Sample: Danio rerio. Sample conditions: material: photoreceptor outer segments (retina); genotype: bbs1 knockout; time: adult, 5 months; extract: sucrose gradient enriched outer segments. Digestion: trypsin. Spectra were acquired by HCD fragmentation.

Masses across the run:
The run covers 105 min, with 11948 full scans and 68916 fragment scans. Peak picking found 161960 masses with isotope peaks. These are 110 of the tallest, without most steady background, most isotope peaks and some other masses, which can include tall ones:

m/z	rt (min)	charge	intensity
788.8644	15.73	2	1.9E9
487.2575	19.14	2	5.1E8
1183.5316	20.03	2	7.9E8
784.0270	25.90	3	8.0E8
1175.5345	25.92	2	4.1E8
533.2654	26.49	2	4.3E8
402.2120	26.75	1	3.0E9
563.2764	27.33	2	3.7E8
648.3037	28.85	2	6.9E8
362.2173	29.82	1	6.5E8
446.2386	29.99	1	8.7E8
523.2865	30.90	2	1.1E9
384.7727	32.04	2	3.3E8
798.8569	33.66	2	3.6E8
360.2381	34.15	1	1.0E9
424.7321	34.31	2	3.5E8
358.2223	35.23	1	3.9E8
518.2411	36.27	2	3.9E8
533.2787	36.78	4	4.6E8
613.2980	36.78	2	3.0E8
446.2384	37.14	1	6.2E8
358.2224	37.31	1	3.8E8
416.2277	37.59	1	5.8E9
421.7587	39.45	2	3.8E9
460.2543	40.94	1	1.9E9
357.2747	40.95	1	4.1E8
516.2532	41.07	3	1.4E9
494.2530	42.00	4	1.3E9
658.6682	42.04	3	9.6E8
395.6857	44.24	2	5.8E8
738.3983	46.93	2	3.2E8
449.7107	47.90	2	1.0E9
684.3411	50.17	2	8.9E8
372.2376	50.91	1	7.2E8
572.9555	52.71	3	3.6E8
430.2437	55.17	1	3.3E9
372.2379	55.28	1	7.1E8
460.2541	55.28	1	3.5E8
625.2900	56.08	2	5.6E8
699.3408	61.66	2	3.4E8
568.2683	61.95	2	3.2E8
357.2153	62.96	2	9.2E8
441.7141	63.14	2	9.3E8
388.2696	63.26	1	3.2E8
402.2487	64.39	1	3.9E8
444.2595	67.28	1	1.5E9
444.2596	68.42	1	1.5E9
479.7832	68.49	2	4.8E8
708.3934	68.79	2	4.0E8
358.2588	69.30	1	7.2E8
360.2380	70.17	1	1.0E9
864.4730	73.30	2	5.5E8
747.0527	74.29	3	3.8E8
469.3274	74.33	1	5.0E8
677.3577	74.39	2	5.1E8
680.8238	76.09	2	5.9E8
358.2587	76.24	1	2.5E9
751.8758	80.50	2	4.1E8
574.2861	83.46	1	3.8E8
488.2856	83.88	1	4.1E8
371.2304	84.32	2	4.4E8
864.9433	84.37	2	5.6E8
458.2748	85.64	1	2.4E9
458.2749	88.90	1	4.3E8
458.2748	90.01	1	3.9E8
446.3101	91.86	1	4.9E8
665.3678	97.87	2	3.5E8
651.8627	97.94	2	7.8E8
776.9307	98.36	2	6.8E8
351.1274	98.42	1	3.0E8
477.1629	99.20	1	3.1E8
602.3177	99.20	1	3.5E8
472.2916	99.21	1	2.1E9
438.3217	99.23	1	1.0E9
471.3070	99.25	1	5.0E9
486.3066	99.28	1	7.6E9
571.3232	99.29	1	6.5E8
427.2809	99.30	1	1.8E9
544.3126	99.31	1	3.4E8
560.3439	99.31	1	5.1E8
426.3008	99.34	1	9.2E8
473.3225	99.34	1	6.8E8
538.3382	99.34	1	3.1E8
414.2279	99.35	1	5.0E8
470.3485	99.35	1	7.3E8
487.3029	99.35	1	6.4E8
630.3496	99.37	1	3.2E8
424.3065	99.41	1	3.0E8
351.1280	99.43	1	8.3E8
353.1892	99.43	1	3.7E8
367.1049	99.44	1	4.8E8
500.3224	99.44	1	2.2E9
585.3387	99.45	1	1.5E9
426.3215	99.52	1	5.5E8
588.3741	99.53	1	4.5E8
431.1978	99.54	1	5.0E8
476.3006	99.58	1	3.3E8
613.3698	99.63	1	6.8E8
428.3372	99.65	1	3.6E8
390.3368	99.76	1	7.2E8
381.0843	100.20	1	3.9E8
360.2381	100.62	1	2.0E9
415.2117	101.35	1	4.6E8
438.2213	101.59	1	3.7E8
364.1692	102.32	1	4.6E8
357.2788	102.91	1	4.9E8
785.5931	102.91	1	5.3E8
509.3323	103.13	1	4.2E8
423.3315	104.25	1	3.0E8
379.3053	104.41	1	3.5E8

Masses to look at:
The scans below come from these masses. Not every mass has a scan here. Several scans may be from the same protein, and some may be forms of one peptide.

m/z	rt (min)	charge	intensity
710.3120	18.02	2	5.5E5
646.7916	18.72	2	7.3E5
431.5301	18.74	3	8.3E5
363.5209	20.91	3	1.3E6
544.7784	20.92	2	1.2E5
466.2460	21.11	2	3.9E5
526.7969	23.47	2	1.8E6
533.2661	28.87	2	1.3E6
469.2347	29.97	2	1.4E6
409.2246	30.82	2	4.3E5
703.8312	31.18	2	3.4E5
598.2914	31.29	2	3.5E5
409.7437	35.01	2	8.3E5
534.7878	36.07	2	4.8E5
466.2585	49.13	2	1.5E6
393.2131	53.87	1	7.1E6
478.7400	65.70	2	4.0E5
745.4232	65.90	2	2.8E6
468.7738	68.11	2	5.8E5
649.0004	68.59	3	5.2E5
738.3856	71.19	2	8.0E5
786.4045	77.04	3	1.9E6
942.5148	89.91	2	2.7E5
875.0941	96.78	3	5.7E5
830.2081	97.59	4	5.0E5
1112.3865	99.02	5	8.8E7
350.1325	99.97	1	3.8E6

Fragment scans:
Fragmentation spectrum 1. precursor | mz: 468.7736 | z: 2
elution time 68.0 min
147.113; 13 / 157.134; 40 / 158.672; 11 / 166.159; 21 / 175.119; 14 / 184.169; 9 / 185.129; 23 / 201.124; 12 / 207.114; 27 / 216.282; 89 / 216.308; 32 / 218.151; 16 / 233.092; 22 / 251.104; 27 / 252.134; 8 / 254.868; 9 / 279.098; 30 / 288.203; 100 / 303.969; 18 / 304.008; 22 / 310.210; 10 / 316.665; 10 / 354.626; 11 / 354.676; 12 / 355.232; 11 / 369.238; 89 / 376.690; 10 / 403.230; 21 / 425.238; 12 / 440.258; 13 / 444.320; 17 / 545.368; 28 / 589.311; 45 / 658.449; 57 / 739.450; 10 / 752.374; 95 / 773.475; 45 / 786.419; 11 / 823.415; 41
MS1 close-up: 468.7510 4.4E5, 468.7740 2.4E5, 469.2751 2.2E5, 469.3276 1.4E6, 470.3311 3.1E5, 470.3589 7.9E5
Match: YDITLLAK
Certainty: very high
Next best: -
Fragment assignments: y_6 at 658.45 | y_7 at 773.48 | b_2 at 279.10 | y_5 at 545.37 | a_2 at 251.10 | y_4 at 444.32 | y_2 at 218.15 | y_1 at 147.11 | y_2-NH3 at 201.12
Probable second peptide in the scan: LAYWDIR/2 at m/z 468.75, with y_1 at 175.12 | b_2 at 185.13 | y_2 at 288.20 | y_3 at 403.23 | y_4 at 589.31 | y_5 at 752.37 | y_6 at 823.42

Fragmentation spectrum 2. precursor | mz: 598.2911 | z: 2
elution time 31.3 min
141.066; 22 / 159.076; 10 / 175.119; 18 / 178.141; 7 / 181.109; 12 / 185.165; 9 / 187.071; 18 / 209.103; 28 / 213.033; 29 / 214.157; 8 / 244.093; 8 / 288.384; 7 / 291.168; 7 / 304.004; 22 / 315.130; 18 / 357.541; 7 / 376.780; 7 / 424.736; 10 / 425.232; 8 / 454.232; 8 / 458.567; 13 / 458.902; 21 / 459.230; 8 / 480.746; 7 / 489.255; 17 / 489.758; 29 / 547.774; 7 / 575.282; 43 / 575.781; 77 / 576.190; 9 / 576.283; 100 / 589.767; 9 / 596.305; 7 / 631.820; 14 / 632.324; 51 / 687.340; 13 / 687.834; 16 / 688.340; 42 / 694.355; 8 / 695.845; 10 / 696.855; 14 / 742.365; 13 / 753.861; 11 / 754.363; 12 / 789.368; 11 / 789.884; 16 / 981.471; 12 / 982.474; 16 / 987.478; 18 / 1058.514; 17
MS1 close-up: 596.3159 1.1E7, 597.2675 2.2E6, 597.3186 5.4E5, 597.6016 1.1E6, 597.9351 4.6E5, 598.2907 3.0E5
Match: HADYIAAYGSK
Certainty: high
Next best: -
Fragment assignments: b_2 at 209.10 | y_9 at 987.48 | y_10 at 1058.51 | b_7 at 742.37 | a_2 at 181.11 | precursor-NH3^2+ at 589.77 | y_4 at 454.23 | y_6 at 596.31 | y_3 at 291.17

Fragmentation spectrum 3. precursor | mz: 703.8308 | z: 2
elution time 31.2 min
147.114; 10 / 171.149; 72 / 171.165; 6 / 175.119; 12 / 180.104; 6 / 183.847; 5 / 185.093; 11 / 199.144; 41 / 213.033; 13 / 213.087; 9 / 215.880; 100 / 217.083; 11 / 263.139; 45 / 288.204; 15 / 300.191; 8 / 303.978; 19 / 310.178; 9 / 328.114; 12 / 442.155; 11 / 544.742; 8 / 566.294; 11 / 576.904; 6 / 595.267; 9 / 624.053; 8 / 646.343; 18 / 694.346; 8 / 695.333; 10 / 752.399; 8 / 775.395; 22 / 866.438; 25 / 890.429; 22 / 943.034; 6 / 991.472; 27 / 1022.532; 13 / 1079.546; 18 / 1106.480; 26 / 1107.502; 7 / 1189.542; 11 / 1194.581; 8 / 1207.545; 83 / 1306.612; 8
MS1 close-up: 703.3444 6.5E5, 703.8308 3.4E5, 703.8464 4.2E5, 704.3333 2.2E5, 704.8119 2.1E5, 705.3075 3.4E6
Match: DPDGGVNSVQQYK
Certainty: very high
Next best: -
Fragment assignments: y_7 at 866.44 | y_10 at 1079.55 | y_9 at 1022.53 | b_3 at 328.11 | y_4 at 566.29 | b_5 at 442.16 | a_2 at 185.09 | y_1 at 147.11 | b_2 at 213.09 | y_2 at 310.18 | y_11 at 1194.58 | y_6 at 752.40
Probable second peptide in the scan: VVTDTDETELQR/2 at m/z 703.34, with y_1 at 175.12 | b_2 at 199.14 | b_3 at 300.19 | y_6 at 775.40 | y_7 at 890.43 | y_8 at 991.47 | y_10 at 1207.55 | y_11 at 1306.61

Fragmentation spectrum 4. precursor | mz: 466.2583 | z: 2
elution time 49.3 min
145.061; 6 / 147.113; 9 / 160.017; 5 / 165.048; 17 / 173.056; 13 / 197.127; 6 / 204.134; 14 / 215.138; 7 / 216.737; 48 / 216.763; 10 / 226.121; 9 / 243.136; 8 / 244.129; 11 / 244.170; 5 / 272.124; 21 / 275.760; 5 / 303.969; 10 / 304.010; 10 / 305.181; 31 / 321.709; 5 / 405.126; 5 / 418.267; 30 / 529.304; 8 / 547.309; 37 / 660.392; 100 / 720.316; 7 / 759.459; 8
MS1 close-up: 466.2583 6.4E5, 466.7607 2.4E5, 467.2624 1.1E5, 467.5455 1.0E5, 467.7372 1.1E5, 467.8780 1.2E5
Match: DGVLEITGK
Certainty: very high
Next best: -
Fragment assignments: y_6 at 660.39 | y_5 at 547.31 | y_3 at 305.18 | y_4 at 418.27 | b_3 at 272.12 | y_2 at 204.13 | b_2 at 173.06 | a_3 at 244.13 | y_1 at 147.11 | y_5-H2O at 529.30 | internal-LE at 243.14 | y_7 at 759.46 | internal-IT at 215.14 | a_2 at 145.06 | internal-IT-H2O at 197.13

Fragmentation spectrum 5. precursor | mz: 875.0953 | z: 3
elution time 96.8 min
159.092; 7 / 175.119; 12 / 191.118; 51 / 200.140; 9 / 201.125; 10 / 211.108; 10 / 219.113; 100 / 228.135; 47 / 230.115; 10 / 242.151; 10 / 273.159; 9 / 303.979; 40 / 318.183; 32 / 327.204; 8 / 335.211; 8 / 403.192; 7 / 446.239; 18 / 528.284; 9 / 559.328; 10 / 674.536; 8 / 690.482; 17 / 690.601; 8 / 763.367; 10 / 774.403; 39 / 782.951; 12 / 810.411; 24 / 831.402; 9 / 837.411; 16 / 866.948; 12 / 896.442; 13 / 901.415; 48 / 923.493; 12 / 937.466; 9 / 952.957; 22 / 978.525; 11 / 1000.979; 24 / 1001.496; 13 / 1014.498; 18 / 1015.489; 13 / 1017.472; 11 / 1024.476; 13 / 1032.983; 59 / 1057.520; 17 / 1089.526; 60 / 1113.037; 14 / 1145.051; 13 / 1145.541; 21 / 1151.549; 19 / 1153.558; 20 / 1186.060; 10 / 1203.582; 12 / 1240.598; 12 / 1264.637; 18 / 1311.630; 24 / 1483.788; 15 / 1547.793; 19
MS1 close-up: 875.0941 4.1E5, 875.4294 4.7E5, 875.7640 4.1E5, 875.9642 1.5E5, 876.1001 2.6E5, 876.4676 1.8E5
Match: AFVQLC[+57.0215]NENPSVLHLPEM[+15.9949]SFFK
Certainty: very high
Next best: -
Fragment assignments: b_2 at 219.11 | y_18^2+ at 1089.53 | y_17^2+ at 1032.98 | a_2 at 191.12 | y_7 at 901.42 | internal-VQ at 228.14 | y_13^2+ at 774.40 | b_3 at 318.18 | y_17-CH4SO^2+ at 1000.98 | y_16^2+ at 952.96 | y_19^2+ at 1153.56 | y_13 at 1547.79 | y_9 at 1151.55 | b_4 at 446.24 | y_8 at 1014.50 | y_10 at 1264.64 | y_18-CH4SO^2+ at 1057.52 | y_7-CH4SO at 837.41 | y_19-NH3^2+ at 1145.05 | y_17-NH3^2+ at 1024.48 | b_5 at 559.33 | internal-QL at 242.15 | internal-VQ-CO at 200.14 | y_4 at 528.28

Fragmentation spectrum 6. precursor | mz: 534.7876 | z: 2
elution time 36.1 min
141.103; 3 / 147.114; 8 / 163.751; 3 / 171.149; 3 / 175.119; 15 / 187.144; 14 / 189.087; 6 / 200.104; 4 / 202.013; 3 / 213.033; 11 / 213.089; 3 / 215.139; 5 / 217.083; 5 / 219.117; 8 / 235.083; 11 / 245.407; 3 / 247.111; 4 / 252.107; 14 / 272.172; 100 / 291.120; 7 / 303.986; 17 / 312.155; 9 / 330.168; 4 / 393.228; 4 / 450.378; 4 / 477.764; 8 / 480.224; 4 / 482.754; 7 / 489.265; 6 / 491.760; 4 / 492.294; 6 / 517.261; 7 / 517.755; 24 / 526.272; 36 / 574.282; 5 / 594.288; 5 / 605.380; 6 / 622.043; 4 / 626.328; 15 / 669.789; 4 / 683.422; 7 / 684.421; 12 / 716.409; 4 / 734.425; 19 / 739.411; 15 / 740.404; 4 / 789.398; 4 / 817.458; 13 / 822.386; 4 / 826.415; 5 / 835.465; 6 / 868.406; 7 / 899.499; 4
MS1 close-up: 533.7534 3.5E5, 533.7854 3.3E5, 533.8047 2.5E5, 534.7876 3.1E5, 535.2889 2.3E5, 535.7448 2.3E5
Match: DTILHDNLK
Certainty: very high
Next best: -
Fragment assignments: precursor-NH3^2+ at 526.27 | y_5 at 626.33 | y_6 at 739.41 | b_3-H2O at 312.16 | y_1 at 147.11 | y_4 at 489.27 | a_2 at 189.09 | y_7-NH3 at 835.47 | b_2 at 217.08 | internal-LHDN at 480.22 | b_3 at 330.17

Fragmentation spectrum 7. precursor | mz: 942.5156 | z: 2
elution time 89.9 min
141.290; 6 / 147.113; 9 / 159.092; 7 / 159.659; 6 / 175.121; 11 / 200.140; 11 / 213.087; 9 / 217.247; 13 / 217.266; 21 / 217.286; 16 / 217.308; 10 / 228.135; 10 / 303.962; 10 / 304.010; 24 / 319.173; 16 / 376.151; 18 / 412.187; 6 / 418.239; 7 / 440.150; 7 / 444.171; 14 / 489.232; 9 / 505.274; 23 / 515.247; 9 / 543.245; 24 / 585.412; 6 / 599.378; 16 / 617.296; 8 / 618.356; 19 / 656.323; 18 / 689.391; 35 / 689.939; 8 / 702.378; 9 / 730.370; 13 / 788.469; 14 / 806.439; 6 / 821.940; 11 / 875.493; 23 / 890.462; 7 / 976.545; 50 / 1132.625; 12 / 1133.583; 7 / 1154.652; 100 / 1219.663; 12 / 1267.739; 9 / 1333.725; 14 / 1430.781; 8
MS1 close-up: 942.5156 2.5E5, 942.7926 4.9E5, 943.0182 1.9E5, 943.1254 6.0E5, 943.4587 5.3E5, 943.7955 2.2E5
Match: LGAPDYLPTQQDILLAR
Certainty: high
Next best: -
Fragment assignments: y_10 at 1154.65 | internal-PDY at 376.15 | b_7 at 730.37 | y_14^2+ at 821.94 | y_1 at 175.12 | y_11 at 1267.74 | internal-PDYL at 489.23 | a_7 at 702.38 | y_12 at 1430.78 | b_6 at 617.30 | y_5 at 585.41
Probable second peptide in the scan: ADQEVIC[+57.0215]YQDSALNSGVTSVALSVSGR/3 at m/z 942.79, with y_3 at 319.17 | y_4 at 418.24 | b_4 at 444.17 | y_5 at 505.27 | b_5 at 543.25 | y_6 at 618.36 | b_6 at 656.32 | y_7 at 689.39 | y_8 at 788.47 | y_9 at 875.49 | y_10 at 976.55 | y_12 at 1132.63 | y_13 at 1219.66

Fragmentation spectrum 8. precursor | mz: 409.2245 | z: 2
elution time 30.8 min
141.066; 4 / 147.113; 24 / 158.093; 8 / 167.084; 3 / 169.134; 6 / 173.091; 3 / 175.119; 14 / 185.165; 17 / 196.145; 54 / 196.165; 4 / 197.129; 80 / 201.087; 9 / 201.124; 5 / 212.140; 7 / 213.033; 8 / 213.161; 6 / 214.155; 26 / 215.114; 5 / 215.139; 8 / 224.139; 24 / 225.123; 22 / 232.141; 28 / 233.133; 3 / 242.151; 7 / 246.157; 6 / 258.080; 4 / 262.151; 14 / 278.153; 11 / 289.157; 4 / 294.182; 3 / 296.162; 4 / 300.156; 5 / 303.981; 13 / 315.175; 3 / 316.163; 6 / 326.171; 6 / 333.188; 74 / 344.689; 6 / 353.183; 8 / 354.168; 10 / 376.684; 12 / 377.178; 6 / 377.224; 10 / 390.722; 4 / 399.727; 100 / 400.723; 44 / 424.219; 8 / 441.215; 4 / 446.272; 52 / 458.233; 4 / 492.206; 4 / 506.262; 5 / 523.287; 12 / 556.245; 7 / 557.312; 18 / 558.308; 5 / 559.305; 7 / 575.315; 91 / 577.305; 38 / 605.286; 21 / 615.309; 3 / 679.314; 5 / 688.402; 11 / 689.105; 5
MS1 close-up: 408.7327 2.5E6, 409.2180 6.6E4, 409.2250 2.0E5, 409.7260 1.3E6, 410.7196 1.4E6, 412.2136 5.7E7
Match: LEELTGR
Certainty: very low
Next best: IEELTGR - very low; ELELTGR - very low
Fragment assignments for the first candidate: y_5 at 575.32 | y_3 at 333.19 | y_4 at 446.27 | y_2 at 232.14 | b_2-H2O at 225.12 | y_1 at 175.12 | b_3-H2O at 354.17 | y_1-NH3 at 158.09 | a_2 at 215.14 | y_3-NH3 at 316.16 | y_2-NH3 at 215.11 | y_3-H2O at 315.18

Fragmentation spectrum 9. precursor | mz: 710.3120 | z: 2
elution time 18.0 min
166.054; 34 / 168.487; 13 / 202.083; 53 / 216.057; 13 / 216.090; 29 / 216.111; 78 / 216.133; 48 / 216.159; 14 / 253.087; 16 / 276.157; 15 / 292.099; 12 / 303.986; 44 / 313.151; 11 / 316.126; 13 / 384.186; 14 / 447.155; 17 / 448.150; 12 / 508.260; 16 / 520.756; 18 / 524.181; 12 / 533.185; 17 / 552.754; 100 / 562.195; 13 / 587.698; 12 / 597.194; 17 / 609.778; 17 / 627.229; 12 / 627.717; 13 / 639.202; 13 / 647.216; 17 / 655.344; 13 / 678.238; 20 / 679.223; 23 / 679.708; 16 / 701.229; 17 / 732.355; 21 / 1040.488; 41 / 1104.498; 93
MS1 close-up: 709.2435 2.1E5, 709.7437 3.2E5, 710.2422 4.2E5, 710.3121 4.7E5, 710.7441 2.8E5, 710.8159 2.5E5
Match: NSNPQM[+15.9949]NDNLEK
Certainty: high
Next best: -
Fragment assignments: y_9^2+ at 552.75 | y_9 at 1104.50 | b_2 at 202.08 | y_6 at 732.36 | y_9-CH4SO^2+ at 520.76 | y_10^2+ at 609.78 | y_2 at 276.16 | b_3 at 316.13

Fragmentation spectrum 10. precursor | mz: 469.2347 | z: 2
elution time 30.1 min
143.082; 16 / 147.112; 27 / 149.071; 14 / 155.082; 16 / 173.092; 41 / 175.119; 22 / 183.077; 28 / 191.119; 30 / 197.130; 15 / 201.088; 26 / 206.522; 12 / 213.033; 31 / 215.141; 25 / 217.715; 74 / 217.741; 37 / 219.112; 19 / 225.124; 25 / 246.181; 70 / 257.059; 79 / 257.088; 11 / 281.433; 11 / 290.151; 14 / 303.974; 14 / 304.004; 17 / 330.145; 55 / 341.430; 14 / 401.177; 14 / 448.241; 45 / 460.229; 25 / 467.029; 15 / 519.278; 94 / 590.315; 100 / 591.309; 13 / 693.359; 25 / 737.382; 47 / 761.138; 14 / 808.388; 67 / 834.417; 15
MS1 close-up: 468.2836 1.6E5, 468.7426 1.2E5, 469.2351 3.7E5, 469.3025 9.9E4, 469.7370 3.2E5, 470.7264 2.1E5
Match: EAFAASDVK
Certainty: very high
Next best: -
Fragment assignments: y_6 at 590.32 | y_5 at 519.28 | y_2 at 246.18 | b_3-H2O at 330.15 | y_7 at 737.38 | y_4 at 448.24 | a_2 at 173.09 | internal-AF-CO at 191.12 | b_2-H2O at 183.08 | y_1 at 147.11 | b_2 at 201.09 | precursor-H2O^2+ at 460.23 | internal-AF at 219.11 | internal-AA at 143.08 | internal-AFA at 290.15

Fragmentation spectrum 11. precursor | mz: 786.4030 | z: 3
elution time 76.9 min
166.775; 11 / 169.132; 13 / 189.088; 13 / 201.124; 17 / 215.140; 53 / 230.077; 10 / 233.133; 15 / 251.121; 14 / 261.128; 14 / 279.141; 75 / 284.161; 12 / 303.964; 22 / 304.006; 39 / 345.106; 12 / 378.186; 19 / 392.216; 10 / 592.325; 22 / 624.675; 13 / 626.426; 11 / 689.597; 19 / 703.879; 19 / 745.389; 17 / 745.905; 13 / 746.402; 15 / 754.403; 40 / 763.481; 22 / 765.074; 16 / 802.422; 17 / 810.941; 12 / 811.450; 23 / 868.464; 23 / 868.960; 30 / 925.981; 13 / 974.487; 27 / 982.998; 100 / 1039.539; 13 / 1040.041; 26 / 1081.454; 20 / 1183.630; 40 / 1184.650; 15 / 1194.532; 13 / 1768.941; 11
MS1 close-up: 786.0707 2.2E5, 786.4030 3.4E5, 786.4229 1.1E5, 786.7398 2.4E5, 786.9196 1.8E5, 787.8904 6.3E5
Match: no confident match

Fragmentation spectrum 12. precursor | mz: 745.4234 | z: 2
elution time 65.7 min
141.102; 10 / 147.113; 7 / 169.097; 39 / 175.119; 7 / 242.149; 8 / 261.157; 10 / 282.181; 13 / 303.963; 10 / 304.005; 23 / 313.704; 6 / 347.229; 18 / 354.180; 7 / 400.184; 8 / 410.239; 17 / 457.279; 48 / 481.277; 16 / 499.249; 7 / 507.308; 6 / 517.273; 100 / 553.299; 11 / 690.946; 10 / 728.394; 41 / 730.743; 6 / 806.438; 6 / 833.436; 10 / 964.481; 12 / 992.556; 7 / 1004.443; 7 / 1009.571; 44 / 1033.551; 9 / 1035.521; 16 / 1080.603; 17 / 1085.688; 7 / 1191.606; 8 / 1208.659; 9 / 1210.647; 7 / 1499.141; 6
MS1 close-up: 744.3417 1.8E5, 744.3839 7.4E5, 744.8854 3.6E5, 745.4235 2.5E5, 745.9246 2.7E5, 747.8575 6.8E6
Match: PAIQAPEVNIPVNK
Certainty: very high
Next best: -
Fragment assignments: y_4 at 457.28 | y_9 at 1009.57 | b_2 at 169.10 | y_10 at 1080.60 | b_4 at 410.24 | b_5 at 481.28 | b_3 at 282.18 | internal-PEVNI at 553.30 | y_2 at 261.16 | a_2 at 141.10 | y_11 at 1208.66 | internal-IQ at 242.15 | y_1 at 147.11 | b_8 at 806.44

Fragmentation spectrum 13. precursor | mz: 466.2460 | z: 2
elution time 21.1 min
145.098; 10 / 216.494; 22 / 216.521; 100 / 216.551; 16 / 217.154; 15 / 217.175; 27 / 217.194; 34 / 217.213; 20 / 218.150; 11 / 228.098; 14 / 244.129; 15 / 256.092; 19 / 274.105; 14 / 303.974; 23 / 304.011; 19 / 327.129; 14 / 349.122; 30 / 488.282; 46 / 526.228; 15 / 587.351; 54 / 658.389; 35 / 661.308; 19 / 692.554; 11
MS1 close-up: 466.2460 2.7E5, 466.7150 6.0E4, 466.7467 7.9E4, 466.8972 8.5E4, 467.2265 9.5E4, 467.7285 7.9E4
Match: DGTAVGNVAK
Certainty: high
Next best: -
Fragment assignments: y_6 at 587.35 | y_5 at 488.28 | y_7 at 658.39 | b_3-H2O at 256.09 | b_3 at 274.11 | b_4-H2O at 327.13 | y_2 at 218.15

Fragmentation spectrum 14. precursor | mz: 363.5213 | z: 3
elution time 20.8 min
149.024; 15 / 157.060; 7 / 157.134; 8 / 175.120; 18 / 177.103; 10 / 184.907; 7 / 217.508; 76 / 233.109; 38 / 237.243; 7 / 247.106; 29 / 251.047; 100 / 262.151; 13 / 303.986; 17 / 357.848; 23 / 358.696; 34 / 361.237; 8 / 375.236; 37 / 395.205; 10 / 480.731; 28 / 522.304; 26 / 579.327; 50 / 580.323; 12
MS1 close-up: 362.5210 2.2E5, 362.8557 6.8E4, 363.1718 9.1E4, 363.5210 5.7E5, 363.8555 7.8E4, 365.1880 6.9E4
Match: KDEHGFISR
Certainty: very high
Next best: -
Fragment assignments: y_5 at 579.33 | y_3 at 375.24 | y_6^2+ at 358.70 | b_4-NH3^2+ at 247.11 | y_8^2+ at 480.73 | y_4 at 522.30 | precursor-NH3^3+ at 357.85 | y_1 at 175.12 | y_2 at 262.15

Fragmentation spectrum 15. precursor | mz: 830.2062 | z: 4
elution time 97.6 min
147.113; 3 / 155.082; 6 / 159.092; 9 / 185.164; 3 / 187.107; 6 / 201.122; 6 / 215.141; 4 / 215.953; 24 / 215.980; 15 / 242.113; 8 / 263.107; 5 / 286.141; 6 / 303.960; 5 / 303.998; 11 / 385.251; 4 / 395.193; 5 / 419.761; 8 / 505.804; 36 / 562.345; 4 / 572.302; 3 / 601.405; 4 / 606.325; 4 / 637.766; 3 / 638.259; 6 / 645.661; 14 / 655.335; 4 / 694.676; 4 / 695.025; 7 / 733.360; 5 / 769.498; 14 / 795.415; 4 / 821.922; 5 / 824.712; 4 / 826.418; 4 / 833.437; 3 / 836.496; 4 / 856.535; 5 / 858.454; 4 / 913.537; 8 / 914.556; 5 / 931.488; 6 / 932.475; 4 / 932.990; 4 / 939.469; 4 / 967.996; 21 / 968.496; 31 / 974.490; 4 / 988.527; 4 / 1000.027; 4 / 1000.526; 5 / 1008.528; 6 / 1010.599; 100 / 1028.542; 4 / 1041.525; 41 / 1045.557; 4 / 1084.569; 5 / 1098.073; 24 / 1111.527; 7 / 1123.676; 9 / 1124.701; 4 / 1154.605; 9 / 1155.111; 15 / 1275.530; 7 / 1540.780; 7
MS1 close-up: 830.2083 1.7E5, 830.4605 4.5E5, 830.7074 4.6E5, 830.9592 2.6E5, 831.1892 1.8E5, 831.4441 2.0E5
Match: YGPGPGGPPHLKPGEVPPEAFIIPGSPAIISIR
Certainty: high
Next best: -
Fragment assignments: y_10 at 1010.60 | b_21^2+ at 1041.53 | y_10^2+ at 505.80 | b_20^2+ 13C at 968.50 | b_22^2+ at 1098.07 | b_20^2+ at 968.00 | b_23^2+ 13C at 1155.11 | y_7 at 769.50 | b_20^3+ at 645.66 | y_11 at 1123.68 | b_23^2+ at 1154.61 | internal-PGS at 242.11 | y_9 at 913.54 | y_8-H2O^2+ at 419.76 | b_16 at 1540.78 | internal-IS at 201.12 | internal-GEV at 286.14 | internal-GP at 155.08 | y_8 at 856.54 | internal-PPEA at 395.19 | y_11^2+ at 562.35 | b_21^3+ at 694.68 | y_7^2+ at 385.25 | b_19^2+ at 932.48 | y_5 at 601.41

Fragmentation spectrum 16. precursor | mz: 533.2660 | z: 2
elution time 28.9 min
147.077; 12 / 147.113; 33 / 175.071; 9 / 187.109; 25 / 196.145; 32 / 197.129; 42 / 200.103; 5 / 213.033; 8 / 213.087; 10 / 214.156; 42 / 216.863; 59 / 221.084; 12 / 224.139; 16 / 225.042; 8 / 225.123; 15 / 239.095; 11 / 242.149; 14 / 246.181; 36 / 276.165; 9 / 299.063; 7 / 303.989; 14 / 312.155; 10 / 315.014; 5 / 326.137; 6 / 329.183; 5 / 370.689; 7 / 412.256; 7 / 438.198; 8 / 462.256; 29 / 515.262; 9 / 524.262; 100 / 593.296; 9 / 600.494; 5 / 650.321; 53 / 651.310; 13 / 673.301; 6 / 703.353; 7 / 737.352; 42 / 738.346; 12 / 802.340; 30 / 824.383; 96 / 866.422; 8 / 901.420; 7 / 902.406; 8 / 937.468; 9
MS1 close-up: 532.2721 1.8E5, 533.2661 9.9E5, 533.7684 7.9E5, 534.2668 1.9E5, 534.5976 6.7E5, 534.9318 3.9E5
Match: QLSSGMSEVK
Certainty: very high
Next best: -
Fragment assignments: precursor-H2O^2+ at 524.26 | y_8 at 824.38 | y_6 at 650.32 | y_7 at 737.35 | a_2 at 214.16 | y_2 at 246.18 | y_1 at 147.11 | b_8-H2O at 802.34 | y_4 at 462.26 | b_2-H2O at 224.14 | b_2-NH3 at 225.12 | b_2 at 242.15 | internal-SS-CO at 147.08 | b_3-NH3 at 312.16 | internal-SS at 175.07 | y_5 at 593.30 | y_9 at 937.47 | b_7-H2O at 673.30 | b_3 at 329.18

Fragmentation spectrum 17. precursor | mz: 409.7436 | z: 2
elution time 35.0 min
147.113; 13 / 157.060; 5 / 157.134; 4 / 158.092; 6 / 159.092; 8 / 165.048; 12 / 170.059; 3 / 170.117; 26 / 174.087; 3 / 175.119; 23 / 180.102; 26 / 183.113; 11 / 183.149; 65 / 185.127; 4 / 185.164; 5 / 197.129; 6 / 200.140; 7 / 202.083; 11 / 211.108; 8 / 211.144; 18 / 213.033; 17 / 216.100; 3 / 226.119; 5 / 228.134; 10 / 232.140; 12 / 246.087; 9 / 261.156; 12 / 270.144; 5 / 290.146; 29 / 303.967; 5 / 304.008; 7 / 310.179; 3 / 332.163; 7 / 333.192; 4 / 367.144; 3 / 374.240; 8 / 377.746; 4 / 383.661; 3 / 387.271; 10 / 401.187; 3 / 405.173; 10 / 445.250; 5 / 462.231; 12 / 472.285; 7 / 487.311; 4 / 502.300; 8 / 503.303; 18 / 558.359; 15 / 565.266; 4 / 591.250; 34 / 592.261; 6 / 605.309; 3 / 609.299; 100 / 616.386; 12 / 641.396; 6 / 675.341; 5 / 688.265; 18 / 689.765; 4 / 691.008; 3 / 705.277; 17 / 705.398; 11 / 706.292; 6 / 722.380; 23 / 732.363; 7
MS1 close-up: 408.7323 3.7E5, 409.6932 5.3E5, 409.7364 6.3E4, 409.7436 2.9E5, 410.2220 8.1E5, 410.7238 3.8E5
Match: IM[+15.9949]ALINK
Certainty: high
Next best: -
Fragment assignments: y_5 at 558.36 | y_1 at 147.11 | y_2 at 261.16 | y_6 at 705.40 | y_3 at 374.24 | b_3 at 332.16 | y_6-CH4SO at 641.40 | b_2-CH4SO at 197.13 | b_4 at 445.25 | precursor-CH4SO^2+ at 377.75

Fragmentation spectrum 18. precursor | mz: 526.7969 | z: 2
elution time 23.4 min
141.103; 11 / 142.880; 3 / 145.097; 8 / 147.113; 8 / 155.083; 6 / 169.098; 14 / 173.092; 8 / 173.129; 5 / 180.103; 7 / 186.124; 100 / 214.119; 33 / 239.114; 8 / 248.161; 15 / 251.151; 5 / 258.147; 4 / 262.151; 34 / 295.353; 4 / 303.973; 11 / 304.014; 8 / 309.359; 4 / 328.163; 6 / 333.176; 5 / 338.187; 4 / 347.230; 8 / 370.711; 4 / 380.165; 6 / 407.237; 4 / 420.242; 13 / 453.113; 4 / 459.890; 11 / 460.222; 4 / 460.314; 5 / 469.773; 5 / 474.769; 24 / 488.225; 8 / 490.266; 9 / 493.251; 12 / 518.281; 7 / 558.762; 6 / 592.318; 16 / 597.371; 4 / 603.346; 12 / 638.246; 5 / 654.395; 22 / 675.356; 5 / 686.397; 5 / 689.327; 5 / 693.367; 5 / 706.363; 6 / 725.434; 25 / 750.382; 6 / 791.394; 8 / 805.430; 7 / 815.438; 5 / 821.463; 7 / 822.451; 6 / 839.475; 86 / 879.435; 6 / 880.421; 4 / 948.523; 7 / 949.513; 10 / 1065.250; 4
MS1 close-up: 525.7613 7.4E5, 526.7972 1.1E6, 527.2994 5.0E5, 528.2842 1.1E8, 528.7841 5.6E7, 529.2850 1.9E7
Match: NVNAGHLVTK
Certainty: very high
Next best: -
Fragment assignments: a_2 at 186.12 | y_8 at 839.48 | b_2 at 214.12 | y_7 at 725.43 | y_6 at 654.40 | y_2 at 248.16 | y_8^2+ at 420.24 | y_3 at 347.23 | y_1 at 147.11 | y_8-H2O at 821.46 | b_8 at 805.43 | precursor-NH3^2+ at 518.28 | b_3 at 328.16 | internal-NAGH at 380.17 | y_8-NH3 at 822.45 | b_7 at 706.36 | y_9^2+ at 469.77 | internal-HL at 251.15 | y_4 at 460.31 | y_5 at 597.37

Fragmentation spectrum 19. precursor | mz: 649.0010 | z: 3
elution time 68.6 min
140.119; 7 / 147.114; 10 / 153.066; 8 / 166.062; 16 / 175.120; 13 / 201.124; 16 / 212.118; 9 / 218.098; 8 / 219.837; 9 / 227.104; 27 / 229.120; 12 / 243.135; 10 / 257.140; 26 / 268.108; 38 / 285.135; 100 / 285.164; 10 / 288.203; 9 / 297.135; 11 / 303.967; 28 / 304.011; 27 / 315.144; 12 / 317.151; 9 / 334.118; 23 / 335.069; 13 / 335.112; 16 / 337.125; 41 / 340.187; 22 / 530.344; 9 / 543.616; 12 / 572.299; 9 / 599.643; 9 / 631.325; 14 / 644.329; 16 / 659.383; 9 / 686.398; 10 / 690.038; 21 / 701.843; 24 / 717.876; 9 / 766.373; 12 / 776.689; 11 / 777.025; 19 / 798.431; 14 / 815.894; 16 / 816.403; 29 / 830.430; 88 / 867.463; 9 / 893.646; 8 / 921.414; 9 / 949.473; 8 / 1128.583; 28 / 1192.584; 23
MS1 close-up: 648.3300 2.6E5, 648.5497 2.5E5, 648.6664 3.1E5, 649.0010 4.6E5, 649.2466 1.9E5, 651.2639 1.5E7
Match: none found

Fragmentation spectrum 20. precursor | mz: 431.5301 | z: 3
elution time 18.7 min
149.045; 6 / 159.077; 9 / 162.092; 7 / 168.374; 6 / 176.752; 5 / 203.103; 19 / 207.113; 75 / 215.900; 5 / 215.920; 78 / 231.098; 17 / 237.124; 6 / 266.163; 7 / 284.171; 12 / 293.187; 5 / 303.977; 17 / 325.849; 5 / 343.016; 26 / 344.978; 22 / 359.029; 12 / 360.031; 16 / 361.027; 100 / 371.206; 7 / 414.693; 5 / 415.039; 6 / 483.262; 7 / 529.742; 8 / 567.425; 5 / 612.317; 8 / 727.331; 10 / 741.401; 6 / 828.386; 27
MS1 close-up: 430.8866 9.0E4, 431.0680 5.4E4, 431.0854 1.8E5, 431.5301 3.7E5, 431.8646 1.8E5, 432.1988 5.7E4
Match: SFTETDEAQHK
Certainty: very high
Next best: -
Fragment assignments: a_2 at 207.11 | y_7 at 828.39 | y_2 at 284.17 | y_6 at 727.33 | y_5 at 612.32 | y_9^2+ at 529.74 | y_4 at 483.26 | y_2-H2O at 266.16 | y_7^2+ at 414.69

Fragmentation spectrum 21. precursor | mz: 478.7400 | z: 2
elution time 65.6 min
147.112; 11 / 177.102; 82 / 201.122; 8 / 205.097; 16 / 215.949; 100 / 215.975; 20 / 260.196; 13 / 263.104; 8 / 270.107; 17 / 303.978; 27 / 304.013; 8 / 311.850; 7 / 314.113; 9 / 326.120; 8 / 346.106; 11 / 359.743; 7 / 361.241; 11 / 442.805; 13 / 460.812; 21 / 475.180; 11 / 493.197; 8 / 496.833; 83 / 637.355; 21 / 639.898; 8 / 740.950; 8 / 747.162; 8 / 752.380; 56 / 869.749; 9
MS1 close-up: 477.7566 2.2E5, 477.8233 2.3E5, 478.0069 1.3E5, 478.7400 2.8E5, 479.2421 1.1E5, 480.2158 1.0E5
Match: GFDFETIK
Certainty: very high
Next best: -
Fragment assignments: a_2 at 177.10 | y_6 at 752.38 | y_5 at 637.36 | b_2 at 205.10 | y_2 at 260.20 | y_1 at 147.11 | y_3 at 361.24

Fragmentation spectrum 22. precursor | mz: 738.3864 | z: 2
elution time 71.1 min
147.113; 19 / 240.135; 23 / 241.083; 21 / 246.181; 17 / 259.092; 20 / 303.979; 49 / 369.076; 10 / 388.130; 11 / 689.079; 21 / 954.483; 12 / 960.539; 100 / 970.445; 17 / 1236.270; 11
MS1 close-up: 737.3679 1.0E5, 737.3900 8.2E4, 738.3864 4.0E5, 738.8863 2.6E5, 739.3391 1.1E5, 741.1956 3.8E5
Match: [+42.0106]-SEEKPEVELFVK
Certainty: very high
Next best: -
Fragment assignments: y_8 at 960.54 | b_2-H2O at 241.08 | b_2 at 259.09 | y_1 at 147.11 | y_2 at 246.18 | b_8 at 970.45 | b_3 at 388.13

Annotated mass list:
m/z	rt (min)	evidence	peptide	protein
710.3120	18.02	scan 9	NSNPQM[+15.9949]NDNLEK	clic1
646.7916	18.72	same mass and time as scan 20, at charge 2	SFTETDEAQHK	pcdh2aa15
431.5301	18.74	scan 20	SFTETDEAQHK	pcdh2aa15
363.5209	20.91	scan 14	KDEHGFISR	hspb1
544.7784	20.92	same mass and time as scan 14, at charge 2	KDEHGFISR	hspb1
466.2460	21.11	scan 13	DGTAVGNVAK	pcdh2aa15
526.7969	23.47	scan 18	NVNAGHLVTK	pcdh2aa15
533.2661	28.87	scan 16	QLSSGMSEVK	hspb1
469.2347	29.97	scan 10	EAFAASDVK	pcdh2aa15
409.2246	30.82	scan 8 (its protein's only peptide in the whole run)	LEELTGR (only a guess)	dzip1l, if the peptide is right (rests on one peptide)
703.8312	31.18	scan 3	DPDGGVNSVQQYK	a variant or close relative of pcdh2aa15
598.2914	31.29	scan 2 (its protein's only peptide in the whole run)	HADYIAAYGSK	rabggtb (rests on one peptide)
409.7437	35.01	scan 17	IM[+15.9949]ALINK	st13
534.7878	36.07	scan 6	DTILHDNLK	gna13b
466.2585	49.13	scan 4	DGVLEITGK	hspb1
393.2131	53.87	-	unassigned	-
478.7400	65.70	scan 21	GFDFETIK	a variant or close relative of pcdh2aa15
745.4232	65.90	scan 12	PAIQAPEVNIPVNK	hspb1
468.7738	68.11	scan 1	YDITLLAK	a variant or close relative of pcdh2aa15
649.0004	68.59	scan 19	unassigned	-
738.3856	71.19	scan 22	[+42.0106]-SEEKPEVELFVK	clic1
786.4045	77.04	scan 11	unassigned	-
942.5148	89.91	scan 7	LGAPDYLPTQQDILLAR	gna13b
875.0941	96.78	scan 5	AFVQLC[+57.0215]NENPSVLHLPEM[+15.9949]SFFK	st13
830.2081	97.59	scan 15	YGPGPGGPPHLKPGEVPPEAFIIPGSPAIISIR	pcdh2aa15
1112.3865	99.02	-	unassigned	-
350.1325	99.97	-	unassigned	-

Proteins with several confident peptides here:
- Scans 1, 3, 10, 13, 15, 18, 20 and 21: 8 peptides of Protocadherin1-alpha-av15-vCP (pcdh2aa15, Q60H65) or of its close relatives.
- Scans 4, 12, 14 and 16: 4 peptides of Heat shock protein beta-1 (hspb1, A4VAK4). These scans cover residues 87-96, 122-130, 135-143 and 179-192 of its 199 residues.
- Scans 5 and 17: 2 peptides of Hsc70-interacting protein (st13, Q6NX98). These scans cover residues 11-32 and 346-352 of its 362 residues.
- Scans 6 and 7: 2 peptides of Guanine nucleotide binding protein (G protein), alpha 13b (gna13b, A4FVJ5). These scans cover residues 184-200 and 364-372 of its 377 residues.
- Scans 9 and 22: 2 peptides of Chloride intracellular channel protein (clic1, Q6NYF2). These scans cover residues 2-13 and 120-131 of its 241 residues.